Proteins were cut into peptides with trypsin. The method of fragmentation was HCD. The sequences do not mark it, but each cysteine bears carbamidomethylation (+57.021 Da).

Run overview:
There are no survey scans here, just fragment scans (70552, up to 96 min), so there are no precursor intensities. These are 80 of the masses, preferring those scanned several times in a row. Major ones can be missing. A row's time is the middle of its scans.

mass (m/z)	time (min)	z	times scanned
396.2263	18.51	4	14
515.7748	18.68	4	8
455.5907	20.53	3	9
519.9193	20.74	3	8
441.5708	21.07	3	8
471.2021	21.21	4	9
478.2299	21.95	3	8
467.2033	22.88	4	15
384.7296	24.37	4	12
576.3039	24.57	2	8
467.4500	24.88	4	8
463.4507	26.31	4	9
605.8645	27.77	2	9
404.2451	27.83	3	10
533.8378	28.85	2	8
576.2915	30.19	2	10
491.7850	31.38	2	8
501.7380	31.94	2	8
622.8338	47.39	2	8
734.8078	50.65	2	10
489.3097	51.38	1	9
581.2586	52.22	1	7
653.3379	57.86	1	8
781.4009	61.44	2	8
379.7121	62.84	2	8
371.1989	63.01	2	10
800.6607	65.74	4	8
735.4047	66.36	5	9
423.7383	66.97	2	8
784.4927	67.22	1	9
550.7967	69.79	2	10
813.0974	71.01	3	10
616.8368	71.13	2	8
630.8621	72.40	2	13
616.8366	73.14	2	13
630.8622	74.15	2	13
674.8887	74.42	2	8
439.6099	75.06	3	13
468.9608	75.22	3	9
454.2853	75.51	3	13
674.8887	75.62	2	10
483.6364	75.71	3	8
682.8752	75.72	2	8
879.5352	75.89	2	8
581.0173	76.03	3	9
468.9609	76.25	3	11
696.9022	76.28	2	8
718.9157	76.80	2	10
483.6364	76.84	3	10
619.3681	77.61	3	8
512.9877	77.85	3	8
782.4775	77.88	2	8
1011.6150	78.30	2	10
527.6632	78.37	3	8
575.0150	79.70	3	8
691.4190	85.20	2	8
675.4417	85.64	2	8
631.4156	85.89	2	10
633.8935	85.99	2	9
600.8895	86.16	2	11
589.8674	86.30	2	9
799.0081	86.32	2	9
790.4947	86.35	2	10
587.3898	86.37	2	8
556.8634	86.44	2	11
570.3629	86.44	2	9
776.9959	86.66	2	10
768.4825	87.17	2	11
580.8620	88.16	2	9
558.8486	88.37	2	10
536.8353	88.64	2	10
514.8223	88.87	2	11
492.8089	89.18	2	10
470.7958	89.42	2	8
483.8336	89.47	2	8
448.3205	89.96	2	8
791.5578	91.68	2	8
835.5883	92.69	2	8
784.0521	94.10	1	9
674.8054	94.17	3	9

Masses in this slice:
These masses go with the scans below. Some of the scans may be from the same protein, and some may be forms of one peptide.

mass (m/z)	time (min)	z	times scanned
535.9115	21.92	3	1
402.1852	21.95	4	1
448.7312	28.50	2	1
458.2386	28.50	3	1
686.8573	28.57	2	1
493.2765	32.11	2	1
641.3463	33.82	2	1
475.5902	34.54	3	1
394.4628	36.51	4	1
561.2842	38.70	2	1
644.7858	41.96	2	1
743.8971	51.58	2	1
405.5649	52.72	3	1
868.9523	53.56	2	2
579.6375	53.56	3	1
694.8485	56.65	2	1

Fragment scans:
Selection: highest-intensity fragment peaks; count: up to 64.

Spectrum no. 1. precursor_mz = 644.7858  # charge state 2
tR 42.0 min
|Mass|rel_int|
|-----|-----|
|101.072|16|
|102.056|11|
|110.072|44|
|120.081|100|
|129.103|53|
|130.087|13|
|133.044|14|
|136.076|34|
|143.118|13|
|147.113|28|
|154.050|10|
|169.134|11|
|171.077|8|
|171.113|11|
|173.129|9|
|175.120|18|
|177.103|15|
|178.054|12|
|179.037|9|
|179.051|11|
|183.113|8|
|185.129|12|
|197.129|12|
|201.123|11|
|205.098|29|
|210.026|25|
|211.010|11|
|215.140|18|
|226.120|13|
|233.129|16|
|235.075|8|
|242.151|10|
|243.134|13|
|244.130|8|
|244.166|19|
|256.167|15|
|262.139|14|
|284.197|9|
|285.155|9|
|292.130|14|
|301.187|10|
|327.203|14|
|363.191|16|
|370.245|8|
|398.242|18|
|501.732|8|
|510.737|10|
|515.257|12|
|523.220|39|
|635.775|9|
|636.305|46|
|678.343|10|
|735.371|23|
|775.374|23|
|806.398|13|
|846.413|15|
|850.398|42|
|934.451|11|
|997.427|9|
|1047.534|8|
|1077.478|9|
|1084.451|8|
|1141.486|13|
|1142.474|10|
Labelled peaks:
| m/z | ion |
|---|---|
| 147.11 | y1+ +K |
| 262.14 | y2+ +D |
| 363.19 | y3+ +T |
| 523.22 | y4+ +C |
| 636.31 | y5+ +L |
| 735.37 | y6+ +V |
| 850.40 | y7+ +D |
| 997.43 | y8+ +M(ox) |
| 1084.45 | y9+ +S |
| 1141.49 | y10+ +G |
| 205.10 | b2+ +FG |
| 292.13 | b3+ +S |
| 129.10 | y1-H2O+ |
| 130.09 | y1-NH3+ |
| 244.13 | y2-H2O+ |
| 177.10 | a2+ |
| 635.78 | parent-H2O++ |
| 120.08 | Imm-F |
| 133.04 | Imm-C(cam) |
Candidates: {"FGSM(ox)DVLCTDK": "near certain"}

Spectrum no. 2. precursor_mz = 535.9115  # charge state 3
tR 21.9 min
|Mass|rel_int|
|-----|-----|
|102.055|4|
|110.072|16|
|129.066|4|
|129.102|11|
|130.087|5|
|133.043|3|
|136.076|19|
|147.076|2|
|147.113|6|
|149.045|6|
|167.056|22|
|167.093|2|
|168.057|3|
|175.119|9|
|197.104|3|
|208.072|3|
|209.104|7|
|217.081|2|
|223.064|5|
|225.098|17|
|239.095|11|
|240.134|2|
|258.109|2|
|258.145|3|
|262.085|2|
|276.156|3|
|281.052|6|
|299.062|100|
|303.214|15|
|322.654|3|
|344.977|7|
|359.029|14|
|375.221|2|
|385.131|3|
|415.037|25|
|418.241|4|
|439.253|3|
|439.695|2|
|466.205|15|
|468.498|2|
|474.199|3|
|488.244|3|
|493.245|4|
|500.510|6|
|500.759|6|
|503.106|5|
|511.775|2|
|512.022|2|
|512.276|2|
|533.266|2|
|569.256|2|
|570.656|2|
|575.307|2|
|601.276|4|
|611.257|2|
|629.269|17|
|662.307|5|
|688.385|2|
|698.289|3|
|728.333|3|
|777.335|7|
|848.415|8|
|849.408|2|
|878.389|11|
Labelled peaks:
| m/z | ion |
|---|---|
| 175.12 | y1+ +R |
| 303.21 | y2+ +K |
| 418.24 | y3+ +D |
| 533.27 | y4+ +D |
| 662.31 | y5+ +E |
| 777.34 | y6+ +D |
| 878.39 | y7+ +T |
| 439.70 | y7++ |
| 209.10 | b2+ +HA |
| 466.21 | b5+ +EGA |
| 629.27 | b6+ +Y |
| 728.33 | b7+ +V |
| 322.65 | y5-H2O++ |
| 611.26 | b6-H2O+ |
| 601.28 | a6+ |
| 258.11 | AEG internal |
| 102.06 | Imm-E |
| 110.07 | Imm-H |
| 136.08 | Imm-Y |
Candidates: {"HAEGAYVTDEDDKR": "near certain"}

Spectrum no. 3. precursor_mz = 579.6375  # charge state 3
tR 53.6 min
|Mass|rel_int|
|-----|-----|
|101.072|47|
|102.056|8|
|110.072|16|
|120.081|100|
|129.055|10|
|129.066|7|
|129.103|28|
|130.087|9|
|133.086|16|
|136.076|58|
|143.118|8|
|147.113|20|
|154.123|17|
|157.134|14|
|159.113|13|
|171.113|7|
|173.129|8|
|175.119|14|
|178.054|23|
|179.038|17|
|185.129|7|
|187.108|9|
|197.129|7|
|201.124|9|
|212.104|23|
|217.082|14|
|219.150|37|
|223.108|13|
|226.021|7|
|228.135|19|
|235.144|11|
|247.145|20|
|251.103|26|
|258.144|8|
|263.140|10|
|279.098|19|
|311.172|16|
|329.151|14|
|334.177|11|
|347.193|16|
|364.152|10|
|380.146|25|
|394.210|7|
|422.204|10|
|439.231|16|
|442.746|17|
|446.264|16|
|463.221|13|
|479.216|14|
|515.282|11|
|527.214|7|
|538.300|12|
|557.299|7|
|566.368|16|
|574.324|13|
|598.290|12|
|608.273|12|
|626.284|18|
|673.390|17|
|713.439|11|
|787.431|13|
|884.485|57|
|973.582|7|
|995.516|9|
Labelled peaks:
| m/z | ion |
|---|---|
| 147.11 | y1+ +K |
| 347.19 | y3+ +AE |
| 446.26 | y4+ +V |
| 574.32 | y5+ +Q |
| 673.39 | y6+ +V |
| 787.43 | y7+ +N |
| 884.49 | y8+ +P |
| 442.75 | y8++ |
| 247.15 | b2+ +VF |
| 463.22 | b4+ +TD |
| 626.28 | b5+ +Y |
| 129.10 | y1-H2O+ |
| 130.09 | y1-NH3+ |
| 258.14 | y2-H2O+ |
| 557.30 | y5-NH3+ |
| 995.52 | y9-NH3+ |
| 608.27 | b5-H2O+ |
| 219.15 | a2+ |
| 598.29 | a5+ |
| 143.12 | VA-CO internal |
| 171.11 | VA internal |
| 212.10 | PN internal |
| 217.08 | TD internal |
| 228.14 | VQ internal |
| 235.14 | YV-CO internal |
| 251.10 | DY-CO internal |
| 263.14 | YV internal |
| 279.10 | DY internal |
| 311.17 | PNV internal |
| 364.15 | FTD internal |
| 380.15 | TDY internal |
| 439.23 | VQPN internal |
| 479.22 | TDYV internal |
| 527.21 | FTDY internal |
| 538.30 | PNVQV internal |
| 101.07 | Imm-Q |
| 102.06 | Imm-E |
| 120.08 | Imm-F |
| 136.08 | Imm-Y |
Candidates: {"VFTDYVQPNVQVAEK": "near certain"}

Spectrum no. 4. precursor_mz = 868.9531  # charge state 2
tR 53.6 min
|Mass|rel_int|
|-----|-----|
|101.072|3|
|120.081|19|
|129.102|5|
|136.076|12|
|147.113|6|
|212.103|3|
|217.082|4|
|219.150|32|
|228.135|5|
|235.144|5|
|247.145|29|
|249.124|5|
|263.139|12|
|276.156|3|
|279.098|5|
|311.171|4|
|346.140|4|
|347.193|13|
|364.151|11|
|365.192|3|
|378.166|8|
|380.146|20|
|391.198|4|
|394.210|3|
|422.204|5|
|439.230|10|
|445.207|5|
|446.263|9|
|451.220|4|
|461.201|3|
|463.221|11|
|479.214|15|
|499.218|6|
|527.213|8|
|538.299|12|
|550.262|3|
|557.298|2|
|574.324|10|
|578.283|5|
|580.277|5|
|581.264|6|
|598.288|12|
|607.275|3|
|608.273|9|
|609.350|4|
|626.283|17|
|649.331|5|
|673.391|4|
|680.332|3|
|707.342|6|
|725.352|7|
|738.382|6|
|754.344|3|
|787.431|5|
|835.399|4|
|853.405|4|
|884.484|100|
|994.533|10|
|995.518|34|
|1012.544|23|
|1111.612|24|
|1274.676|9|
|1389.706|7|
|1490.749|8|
The same neutral mass as scan 3, in a different charge state and at about the same time. Shared peaks include scan 3's b5+, y1+, y3+, y4+, y5+, y6+, y7+ and y8+.
Labelled peaks:
| m/z | ion |
|---|---|
| 147.11 | y1+ +K |
| 276.16 | y2+ +E |
| 347.19 | y3+ +A |
| 446.26 | y4+ +V |
| 574.32 | y5+ +Q |
| 673.39 | y6+ +V |
| 787.43 | y7+ +N |
| 884.48 | y8+ +P |
| 1012.54 | y9+ +Q |
| 1111.61 | y10+ +V |
| 1274.68 | y11+ +Y |
| 1389.71 | y12+ +D |
| 1490.75 | y13+ +T |
| 247.15 | b2+ +VF |
| 463.22 | b4+ +TD |
| 626.28 | b5+ +Y |
| 725.35 | b6+ +V |
| 853.41 | b7+ +Q |
| 129.10 | y1-H2O+ |
| 557.30 | y5-NH3+ |
| 994.53 | y9-H2O+ |
| 995.52 | y9-NH3+ |
| 445.21 | b4-H2O+ |
| 608.27 | b5-H2O+ |
| 707.34 | b6-H2O+ |
| 835.40 | b7-H2O+ |
| 219.15 | a2+ |
| 598.29 | a5+ |
| 212.10 | PN internal |
| 217.08 | TD internal |
| 228.14 | VQ internal |
| 235.14 | YV-CO internal |
| 249.12 | FT internal |
| 263.14 | YV internal |
| 279.10 | DY internal |
| 311.17 | PNV internal |
| 346.14 | FTD-H2O internal |
| 364.15 | FTD internal |
| 378.17 | DYV internal |
| 380.15 | TDY internal |
| 391.20 | YVQ internal |
| 439.23 | VQPN internal |
| 479.21 | TDYV internal |
| 527.21 | FTDY internal |
| 538.30 | PNVQV internal |
| 101.07 | Imm-Q |
| 120.08 | Imm-F |
| 136.08 | Imm-Y |
Candidates: {"VFTDYVQPNVQVAEK": "near certain"}

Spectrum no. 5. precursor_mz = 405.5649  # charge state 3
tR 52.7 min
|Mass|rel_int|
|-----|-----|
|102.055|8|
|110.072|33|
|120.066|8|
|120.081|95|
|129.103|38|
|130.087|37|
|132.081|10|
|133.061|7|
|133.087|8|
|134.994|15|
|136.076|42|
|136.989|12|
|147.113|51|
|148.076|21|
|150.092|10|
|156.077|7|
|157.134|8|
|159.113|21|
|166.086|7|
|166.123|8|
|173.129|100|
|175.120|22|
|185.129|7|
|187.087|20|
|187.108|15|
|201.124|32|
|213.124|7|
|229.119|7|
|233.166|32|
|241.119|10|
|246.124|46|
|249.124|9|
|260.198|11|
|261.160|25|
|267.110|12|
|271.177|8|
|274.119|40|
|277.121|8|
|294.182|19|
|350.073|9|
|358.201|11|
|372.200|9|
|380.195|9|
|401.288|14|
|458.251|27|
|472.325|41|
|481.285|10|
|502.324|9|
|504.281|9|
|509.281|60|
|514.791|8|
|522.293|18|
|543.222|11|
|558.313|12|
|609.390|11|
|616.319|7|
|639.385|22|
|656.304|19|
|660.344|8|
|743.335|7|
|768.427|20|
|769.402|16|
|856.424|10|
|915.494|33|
Labelled peaks:
| m/z | ion |
|---|---|
| 147.11 | y1+ +K |
| 260.20 | y2+ +I |
| 502.32 | y4+ +EL |
| 639.39 | y5+ +H |
| 768.43 | y6+ +E |
| 915.49 | y7+ +F |
| 458.25 | y7++ |
| 514.79 | y8++ +L |
| 558.31 | y9++ +S |
| 187.11 | b2+ +VS |
| 129.10 | y1-H2O+ |
| 130.09 | y1-NH3+ |
| 159.11 | a2+ |
| 380.20 | HEL internal |
| 543.22 | FEHE internal |
| 102.06 | Imm-E |
| 110.07 | Imm-H |
| 120.08 | Imm-F |
Candidates: {"VSLFEHELIK": "near certain"}

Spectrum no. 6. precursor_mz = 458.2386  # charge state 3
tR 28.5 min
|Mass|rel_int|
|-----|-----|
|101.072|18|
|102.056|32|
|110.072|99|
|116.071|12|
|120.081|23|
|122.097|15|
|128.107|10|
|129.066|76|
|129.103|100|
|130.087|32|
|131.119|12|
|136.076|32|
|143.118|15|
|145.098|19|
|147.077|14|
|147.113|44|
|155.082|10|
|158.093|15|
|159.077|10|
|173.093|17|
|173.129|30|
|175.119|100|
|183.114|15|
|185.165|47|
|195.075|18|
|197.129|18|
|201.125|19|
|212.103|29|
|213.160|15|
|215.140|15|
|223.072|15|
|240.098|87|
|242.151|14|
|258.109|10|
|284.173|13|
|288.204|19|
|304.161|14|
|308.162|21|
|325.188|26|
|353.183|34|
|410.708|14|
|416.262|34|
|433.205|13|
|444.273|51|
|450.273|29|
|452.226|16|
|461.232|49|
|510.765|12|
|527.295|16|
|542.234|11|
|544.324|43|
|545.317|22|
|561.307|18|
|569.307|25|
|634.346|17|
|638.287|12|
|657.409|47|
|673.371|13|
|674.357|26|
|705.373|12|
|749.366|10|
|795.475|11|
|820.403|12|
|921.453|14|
Labelled peaks:
| m/z | ion |
|---|---|
| 147.11 | y1+ +K |
| 284.17 | y2+ +H |
| 634.35 | y5+ +HNV |
| 749.37 | y6+ +D |
| 820.40 | y7+ +A |
| 410.71 | y7++ |
| 921.45 | y8+ +T |
| 461.23 | y8++ |
| 510.77 | y9++ +V |
| 240.10 | b2+ +(pyro)-QQ |
| 353.18 | b3+ +I |
| 129.10 | y1-H2O+ |
| 130.09 | y1-NH3+ |
| 223.07 | b2-NH3+ |
| 212.10 | a2+ |
| 325.19 | a3+ |
| 101.07 | Imm-Q |
| 110.07 | Imm-H |
Candidates: {"(pyro)-QQIVTADHNVHK": "near certain"}

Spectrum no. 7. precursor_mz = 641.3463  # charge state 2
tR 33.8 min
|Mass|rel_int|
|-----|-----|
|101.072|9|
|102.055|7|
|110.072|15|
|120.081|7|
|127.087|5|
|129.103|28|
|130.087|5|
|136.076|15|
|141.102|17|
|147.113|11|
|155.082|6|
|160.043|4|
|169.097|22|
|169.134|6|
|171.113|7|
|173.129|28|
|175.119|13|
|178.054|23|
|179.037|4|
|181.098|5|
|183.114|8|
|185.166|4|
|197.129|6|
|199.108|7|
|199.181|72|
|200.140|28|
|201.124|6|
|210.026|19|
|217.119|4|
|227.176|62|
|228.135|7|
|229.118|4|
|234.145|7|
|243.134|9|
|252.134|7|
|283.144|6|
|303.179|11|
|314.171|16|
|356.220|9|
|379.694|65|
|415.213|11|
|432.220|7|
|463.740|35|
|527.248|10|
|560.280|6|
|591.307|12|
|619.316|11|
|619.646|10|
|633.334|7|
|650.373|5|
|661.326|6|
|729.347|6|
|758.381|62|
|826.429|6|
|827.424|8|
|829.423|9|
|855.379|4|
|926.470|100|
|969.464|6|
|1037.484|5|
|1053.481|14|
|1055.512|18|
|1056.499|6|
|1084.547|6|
Labelled peaks:
| m/z | ion |
|---|---|
| 175.12 | y1+ +R |
| 303.18 | y2+ +Q |
| 432.22 | y3+ +E |
| 560.28 | y4+ +Q |
| 661.33 | y5+ +T |
| 758.38 | y6+ +P |
| 379.69 | y6++ |
| 829.42 | y7+ +A |
| 415.21 | y7++ |
| 926.47 | y8+ +P |
| 463.74 | y8++ |
| 1055.51 | y9+ +E |
| 227.18 | b2+ +LL |
| 356.22 | b3+ +E |
| 199.18 | a2+ |
| 141.10 | PA-CO internal |
| 169.10 | PA internal |
| 171.11 | PT-CO internal |
| 181.10 | PT-H2O internal |
| 199.11 | PT internal |
| 243.13 | LE internal |
| 101.07 | Imm-Q |
| 102.06 | Imm-E |
Candidates: {"LLEPAPTQEQR": "near certain"}

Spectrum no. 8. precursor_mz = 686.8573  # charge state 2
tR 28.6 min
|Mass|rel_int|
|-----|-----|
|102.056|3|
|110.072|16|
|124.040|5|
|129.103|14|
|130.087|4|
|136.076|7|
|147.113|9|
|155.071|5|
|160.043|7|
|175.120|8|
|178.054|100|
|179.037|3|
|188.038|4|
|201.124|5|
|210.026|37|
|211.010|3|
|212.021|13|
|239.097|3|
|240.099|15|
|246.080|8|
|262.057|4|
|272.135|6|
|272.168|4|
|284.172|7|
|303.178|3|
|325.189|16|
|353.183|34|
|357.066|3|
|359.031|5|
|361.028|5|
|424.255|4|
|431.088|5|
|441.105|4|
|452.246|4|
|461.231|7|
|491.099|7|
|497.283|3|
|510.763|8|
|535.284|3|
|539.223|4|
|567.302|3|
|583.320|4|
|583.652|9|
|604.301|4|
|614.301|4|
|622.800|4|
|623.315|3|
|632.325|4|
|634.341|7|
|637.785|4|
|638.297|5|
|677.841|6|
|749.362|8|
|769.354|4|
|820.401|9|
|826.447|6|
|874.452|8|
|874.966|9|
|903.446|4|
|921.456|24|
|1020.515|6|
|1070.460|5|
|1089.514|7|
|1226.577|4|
The same neutral mass as scan 6, at another charge and at about the same time. The peaks in common include scan 6's y1+, y2+, y5+, y6+, y7+, y8+, y8++ and y9++.
Labelled peaks:
| m/z | ion |
|---|---|
| 147.11 | y1+ +K |
| 284.17 | y2+ +H |
| 497.28 | y4+ +NV |
| 634.34 | y5+ +H |
| 749.36 | y6+ +D |
| 820.40 | y7+ +A |
| 921.46 | y8+ +T |
| 461.23 | y8++ |
| 1020.52 | y9+ +V |
| 510.76 | y9++ |
| 567.30 | y10++ +I |
| 240.10 | b2+ +(pyro)-QQ |
| 353.18 | b3+ +I |
| 452.25 | b4+ +V |
| 1089.51 | b10+ |
| 1226.58 | b11+ +H |
| 129.10 | y1-H2O+ |
| 130.09 | y1-NH3+ |
| 903.45 | y8-H2O+ |
| 535.28 | b5-H2O+ |
| 325.19 | a3+ |
| 424.26 | a4+ |
| 677.84 | parent-H2O++ |
| 110.07 | Imm-H |
Candidates: {"(pyro)-QQIVTADHNVHK": "near certain"}

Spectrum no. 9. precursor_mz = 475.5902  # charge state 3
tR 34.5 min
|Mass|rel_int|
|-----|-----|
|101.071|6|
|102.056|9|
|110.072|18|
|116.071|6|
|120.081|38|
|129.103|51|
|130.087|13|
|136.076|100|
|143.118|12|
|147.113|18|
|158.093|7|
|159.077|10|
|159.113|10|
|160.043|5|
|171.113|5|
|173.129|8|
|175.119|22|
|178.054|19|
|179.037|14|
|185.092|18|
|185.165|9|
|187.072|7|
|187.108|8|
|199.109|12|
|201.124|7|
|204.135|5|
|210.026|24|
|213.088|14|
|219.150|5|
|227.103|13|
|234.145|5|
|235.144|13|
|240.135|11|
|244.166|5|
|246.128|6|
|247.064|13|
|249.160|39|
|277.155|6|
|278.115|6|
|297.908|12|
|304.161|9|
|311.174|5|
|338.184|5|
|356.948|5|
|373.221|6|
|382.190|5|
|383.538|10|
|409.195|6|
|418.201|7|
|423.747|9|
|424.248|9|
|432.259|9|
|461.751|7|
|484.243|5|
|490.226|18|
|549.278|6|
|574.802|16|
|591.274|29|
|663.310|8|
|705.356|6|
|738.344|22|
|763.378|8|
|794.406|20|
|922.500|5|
Labelled peaks:
| m/z | ion |
|---|---|
| 147.11 | y1+ +K |
| 234.15 | y2+ +S |
| 484.24 | y4+ +YS |
| 794.41 | y7+ +PNV |
| 922.50 | y8+ +K |
| 461.75 | y8++ |
| 574.80 | y10++ +PE |
| 383.54 | y10+++ |
| 277.16 | b2+ +YL |
| 129.10 | y1-H2O+ |
| 130.09 | y1-NH3+ |
| 249.16 | a2+ |
| 311.17 | PNV internal |
| 102.06 | Imm-E |
| 136.08 | Imm-Y |
Candidates: {"YLPEKPNVYSSK": "very likely"}

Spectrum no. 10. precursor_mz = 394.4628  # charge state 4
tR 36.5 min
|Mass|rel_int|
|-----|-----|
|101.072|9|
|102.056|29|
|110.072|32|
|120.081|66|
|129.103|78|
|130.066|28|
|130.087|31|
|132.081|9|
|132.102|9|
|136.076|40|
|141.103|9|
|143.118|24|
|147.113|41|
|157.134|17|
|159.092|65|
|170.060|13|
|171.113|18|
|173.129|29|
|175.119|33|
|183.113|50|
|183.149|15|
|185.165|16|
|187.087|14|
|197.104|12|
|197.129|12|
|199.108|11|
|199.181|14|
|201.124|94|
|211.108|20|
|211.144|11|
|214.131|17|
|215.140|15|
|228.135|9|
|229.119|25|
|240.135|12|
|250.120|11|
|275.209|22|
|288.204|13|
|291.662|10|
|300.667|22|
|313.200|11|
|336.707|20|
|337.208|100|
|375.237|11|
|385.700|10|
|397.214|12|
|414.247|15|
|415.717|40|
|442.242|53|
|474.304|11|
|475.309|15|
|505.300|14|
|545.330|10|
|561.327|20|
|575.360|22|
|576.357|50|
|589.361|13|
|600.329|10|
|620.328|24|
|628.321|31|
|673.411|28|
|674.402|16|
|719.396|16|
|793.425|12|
Labelled peaks:
| m/z | ion |
|---|---|
| 147.11 | y1+ +K |
| 275.21 | y2+ +K |
| 505.30 | y4+ +TE |
| 620.33 | y5+ +D |
| 719.40 | y6+ +V |
| 214.13 | b2+ +GR |
| 313.20 | b3+ +V |
| 442.24 | b4+ +E |
| 628.32 | b5+ +W |
| 129.10 | y1-H2O+ |
| 130.09 | y1-NH3+ |
| 415.72 | y7-H2O++ |
| 197.10 | b2-NH3+ |
| 414.25 | a4+ |
| 600.33 | a5+ |
| 102.06 | Imm-E |
| 159.09 | Imm-W |
Candidates: {"GRVEWVEVDTEKK": "near certain"}

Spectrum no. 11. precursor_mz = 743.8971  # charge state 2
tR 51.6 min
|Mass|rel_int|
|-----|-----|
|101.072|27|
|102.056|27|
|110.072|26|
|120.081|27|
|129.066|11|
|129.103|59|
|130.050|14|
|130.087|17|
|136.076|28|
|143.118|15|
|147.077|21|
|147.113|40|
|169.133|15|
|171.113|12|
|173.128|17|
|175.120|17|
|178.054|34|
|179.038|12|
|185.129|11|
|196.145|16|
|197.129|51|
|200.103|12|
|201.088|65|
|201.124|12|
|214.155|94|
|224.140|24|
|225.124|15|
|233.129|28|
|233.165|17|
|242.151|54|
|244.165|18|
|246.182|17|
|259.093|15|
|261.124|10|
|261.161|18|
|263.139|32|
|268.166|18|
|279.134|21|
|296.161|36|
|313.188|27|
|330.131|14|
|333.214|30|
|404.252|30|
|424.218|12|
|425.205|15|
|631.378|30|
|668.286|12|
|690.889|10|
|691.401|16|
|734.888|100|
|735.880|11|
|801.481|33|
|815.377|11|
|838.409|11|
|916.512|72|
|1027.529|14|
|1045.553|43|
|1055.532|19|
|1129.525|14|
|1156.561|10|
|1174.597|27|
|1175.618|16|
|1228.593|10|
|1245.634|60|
Labelled peaks:
| m/z | ion |
|---|---|
| 147.11 | y1+ +K |
| 246.18 | y2+ +V |
| 333.21 | y3+ +S |
| 404.25 | y4+ +A |
| 631.38 | y6+ +NL |
| 801.48 | y8+ +GI |
| 916.51 | y9+ +N(deam) |
| 1045.55 | y10+ +E |
| 1174.60 | y11+ +E |
| 1245.63 | y12+ +A |
| 242.15 | b2+ +QL |
| 313.19 | b3+ +A |
| 129.10 | y1-H2O+ |
| 130.09 | y1-NH3+ |
| 224.14 | b2-H2O+ |
| 225.12 | b2-NH3+ |
| 296.16 | b3-NH3+ |
| 424.22 | b4-H2O+ |
| 425.21 | b4-NH3+ |
| 668.29 | b6-H2O+ |
| 101.07 | a1+ |
| 214.16 | a2+ |
| 734.89 | parent-H2O++ |
| 143.12 | GI-CO internal |
| 171.11 | GI internal |
| 185.13 | LA internal |
| 201.09 | AE internal |
| 259.09 | EE internal |
| 330.13 | AEE internal |
| 102.06 | Imm-E |
Candidates: {"QLAEEN(deam)GINLASVK": "near certain"}

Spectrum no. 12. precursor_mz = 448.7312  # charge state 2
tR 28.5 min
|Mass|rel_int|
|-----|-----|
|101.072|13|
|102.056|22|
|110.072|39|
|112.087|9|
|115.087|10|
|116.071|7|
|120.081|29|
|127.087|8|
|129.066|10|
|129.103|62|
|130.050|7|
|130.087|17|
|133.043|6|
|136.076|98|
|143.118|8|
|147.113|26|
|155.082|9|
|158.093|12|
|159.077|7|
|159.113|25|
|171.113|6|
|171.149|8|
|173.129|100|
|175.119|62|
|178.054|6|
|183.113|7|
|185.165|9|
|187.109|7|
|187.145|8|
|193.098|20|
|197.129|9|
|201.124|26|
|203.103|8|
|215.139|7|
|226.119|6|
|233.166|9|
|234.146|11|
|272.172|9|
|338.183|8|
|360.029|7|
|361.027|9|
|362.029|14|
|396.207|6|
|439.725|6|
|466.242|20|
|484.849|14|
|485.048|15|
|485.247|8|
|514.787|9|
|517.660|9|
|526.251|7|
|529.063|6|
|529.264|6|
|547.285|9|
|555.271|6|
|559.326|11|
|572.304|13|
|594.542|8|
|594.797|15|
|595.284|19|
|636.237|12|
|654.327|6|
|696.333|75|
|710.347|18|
Labelled peaks:
| m/z | ion |
|---|---|
| 175.12 | y1+ +R |
| 338.18 | y2+ +Y |
| 466.24 | y3+ +Q |
| 595.28 | y4+ +E |
| 696.33 | y5+ +T |
| 201.12 | b2+ +SL |
| 158.09 | y1-NH3+ |
| 396.21 | y6-H2O++ |
| 183.11 | b2-H2O+ |
| 173.13 | a2+ |
| 439.73 | parent-H2O++ |
| 187.15 | LT-CO internal |
| 197.13 | LT-H2O internal |
| 215.14 | LT internal |
| 101.07 | Imm-Q |
| 102.06 | Imm-E |
| 112.09 | Imm-R-NH3 |
| 136.08 | Imm-Y |
Candidates: {"SLTEQYR": "near certain"}

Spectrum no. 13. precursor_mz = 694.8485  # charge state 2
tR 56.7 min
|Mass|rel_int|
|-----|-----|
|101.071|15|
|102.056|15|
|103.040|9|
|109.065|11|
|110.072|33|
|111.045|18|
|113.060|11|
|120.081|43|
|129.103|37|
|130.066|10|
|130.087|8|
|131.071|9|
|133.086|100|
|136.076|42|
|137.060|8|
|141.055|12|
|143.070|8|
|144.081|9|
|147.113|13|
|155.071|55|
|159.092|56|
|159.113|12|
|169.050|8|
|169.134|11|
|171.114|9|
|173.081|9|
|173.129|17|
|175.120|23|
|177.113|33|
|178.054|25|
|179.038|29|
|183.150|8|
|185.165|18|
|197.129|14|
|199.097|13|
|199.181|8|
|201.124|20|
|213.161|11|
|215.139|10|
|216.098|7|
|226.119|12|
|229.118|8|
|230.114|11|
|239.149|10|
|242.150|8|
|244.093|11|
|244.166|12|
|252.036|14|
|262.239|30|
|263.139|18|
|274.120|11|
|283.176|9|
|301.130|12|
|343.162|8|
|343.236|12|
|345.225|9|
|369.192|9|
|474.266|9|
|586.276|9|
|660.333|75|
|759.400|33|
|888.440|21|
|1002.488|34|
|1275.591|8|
Labelled peaks:
| m/z | ion |
|---|---|
| 175.12 | y1+ +R |
| 345.23 | y3+ +AV |
| 474.27 | y4+ +E |
| 660.33 | y6+ +GE |
| 759.40 | y7+ +V |
| 888.44 | y8+ +E |
| 1002.49 | y9+ +N |
| 1275.59 | y11+ +SW |
| 201.12 | b2+ +IS |
| 586.28 | y5-NH3+ |
| 369.19 | b3-H2O+ |
| 173.13 | a2+ |
| 343.16 | NEV internal |
| 102.06 | Imm-E |
| 159.09 | Imm-W |
Candidates: {"ISWNEVGEEAVR": "near certain"}

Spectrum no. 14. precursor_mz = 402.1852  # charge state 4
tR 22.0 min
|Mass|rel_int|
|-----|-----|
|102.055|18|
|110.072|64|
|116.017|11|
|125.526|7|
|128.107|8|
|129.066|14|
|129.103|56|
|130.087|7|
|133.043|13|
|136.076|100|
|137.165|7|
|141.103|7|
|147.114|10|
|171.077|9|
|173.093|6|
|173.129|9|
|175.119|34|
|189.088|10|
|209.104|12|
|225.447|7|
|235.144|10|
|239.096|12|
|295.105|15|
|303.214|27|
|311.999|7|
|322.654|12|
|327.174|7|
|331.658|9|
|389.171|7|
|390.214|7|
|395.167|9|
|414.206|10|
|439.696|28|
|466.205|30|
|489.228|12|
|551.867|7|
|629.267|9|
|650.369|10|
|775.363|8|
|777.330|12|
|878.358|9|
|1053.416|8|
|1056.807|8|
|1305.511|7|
Same neutral mass as scan 2, at another charge and at about the same time. Shared peaks include that scan's b2+, b5+, b6+, y1+, y2+, y6+ and y7++.
Labelled peaks:
| m/z | ion |
|---|---|
| 175.12 | y1+ +R |
| 303.21 | y2+ +K |
| 331.66 | y5++ +EDD |
| 777.33 | y6+ +D |
| 389.17 | y6++ |
| 439.70 | y7++ +T |
| 489.23 | y8++ +V |
| 209.10 | b2+ +HA |
| 395.17 | b4+ +EG |
| 466.21 | b5+ +A |
| 629.27 | b6+ +Y |
| 322.65 | y5-H2O++ |
| 129.07 | GA internal |
| 102.06 | Imm-E |
| 110.07 | Imm-H |
| 136.08 | Imm-Y |
Candidates: {"HAEGAYVTDEDDKR": "near certain"}

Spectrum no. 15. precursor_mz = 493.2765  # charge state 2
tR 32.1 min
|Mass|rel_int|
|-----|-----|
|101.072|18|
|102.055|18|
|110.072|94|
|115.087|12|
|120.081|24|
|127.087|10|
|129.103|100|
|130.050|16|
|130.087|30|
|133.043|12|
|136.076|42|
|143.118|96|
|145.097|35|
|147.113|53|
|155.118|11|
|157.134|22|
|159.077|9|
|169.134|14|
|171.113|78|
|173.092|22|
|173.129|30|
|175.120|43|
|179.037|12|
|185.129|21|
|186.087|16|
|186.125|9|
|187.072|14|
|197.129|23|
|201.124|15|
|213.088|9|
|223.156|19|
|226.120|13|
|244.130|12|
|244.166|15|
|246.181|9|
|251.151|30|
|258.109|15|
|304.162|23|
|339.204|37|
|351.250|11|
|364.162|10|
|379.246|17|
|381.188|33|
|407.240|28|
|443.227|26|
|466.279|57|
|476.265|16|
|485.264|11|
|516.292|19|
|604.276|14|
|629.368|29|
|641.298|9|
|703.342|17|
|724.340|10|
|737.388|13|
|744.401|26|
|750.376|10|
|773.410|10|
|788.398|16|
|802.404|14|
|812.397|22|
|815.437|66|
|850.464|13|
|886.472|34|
Labelled peaks:
| m/z | ion |
|---|---|
| 175.12 | y1+ +R |
| 516.29 | y4+ +QNV |
| 629.37 | y5+ +L |
| 744.40 | y6+ +D |
| 815.44 | y7+ +A |
| 886.47 | y8+ +A |
| 171.11 | b2+ +VA |
| 143.12 | a2+ |
| 258.11 | AAD internal |
| 101.07 | Imm-Q |
Candidates: {"VAADLQNVR": "near certain"}

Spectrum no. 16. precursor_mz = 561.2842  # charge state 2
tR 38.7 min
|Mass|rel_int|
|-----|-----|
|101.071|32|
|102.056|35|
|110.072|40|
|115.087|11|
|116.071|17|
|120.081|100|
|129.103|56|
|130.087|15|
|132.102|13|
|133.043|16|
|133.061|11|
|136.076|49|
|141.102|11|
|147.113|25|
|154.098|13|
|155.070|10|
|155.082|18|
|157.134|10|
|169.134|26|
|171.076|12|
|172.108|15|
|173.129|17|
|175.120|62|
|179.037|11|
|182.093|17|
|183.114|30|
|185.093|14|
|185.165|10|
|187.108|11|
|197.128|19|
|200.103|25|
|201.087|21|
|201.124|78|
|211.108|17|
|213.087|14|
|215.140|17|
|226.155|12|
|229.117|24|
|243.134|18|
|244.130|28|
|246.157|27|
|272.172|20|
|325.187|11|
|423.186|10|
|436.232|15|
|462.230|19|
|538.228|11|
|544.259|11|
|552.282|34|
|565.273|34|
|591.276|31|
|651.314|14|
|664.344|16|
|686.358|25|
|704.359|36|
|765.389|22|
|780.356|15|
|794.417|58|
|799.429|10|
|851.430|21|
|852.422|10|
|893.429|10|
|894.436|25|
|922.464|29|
Labelled peaks:
| m/z | ion |
|---|---|
| 175.12 | y1+ +R |
| 246.16 | y2+ +A |
| 462.23 | y4+ +SE |
| 591.28 | y5+ +E |
| 704.36 | y6+ +L |
| 851.43 | y7+ +F |
| 922.46 | y8+ +A |
| 200.10 | b2+ +QA |
| 182.09 | b2-H2O+ |
| 101.07 | a1+ |
| 172.11 | a2+ |
| 552.28 | parent-H2O++ |
| 102.06 | Imm-E |
| 120.08 | Imm-F |
Candidates: {"QAAFLESEAR": "near certain"}

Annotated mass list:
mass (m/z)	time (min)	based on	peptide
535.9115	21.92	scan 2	HAEGAYVTDEDDKR
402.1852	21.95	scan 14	HAEGAYVTDEDDKR
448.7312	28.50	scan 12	SLTEQYR
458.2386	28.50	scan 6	(pyro)-QQIVTADHNVHK
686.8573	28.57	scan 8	(pyro)-QQIVTADHNVHK
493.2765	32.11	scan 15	VAADLQNVR
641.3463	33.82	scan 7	LLEPAPTQEQR
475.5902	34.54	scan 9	YLPEKPNVYSSK
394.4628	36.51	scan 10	GRVEWVEVDTEKK
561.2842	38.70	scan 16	QAAFLESEAR
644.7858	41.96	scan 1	FGSM(ox)DVLCTDK
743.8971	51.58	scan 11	QLAEEN(deam)GINLASVK
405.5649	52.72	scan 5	VSLFEHELIK
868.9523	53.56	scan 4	VFTDYVQPNVQVAEK
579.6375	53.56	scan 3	VFTDYVQPNVQVAEK
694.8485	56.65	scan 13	ISWNEVGEEAVR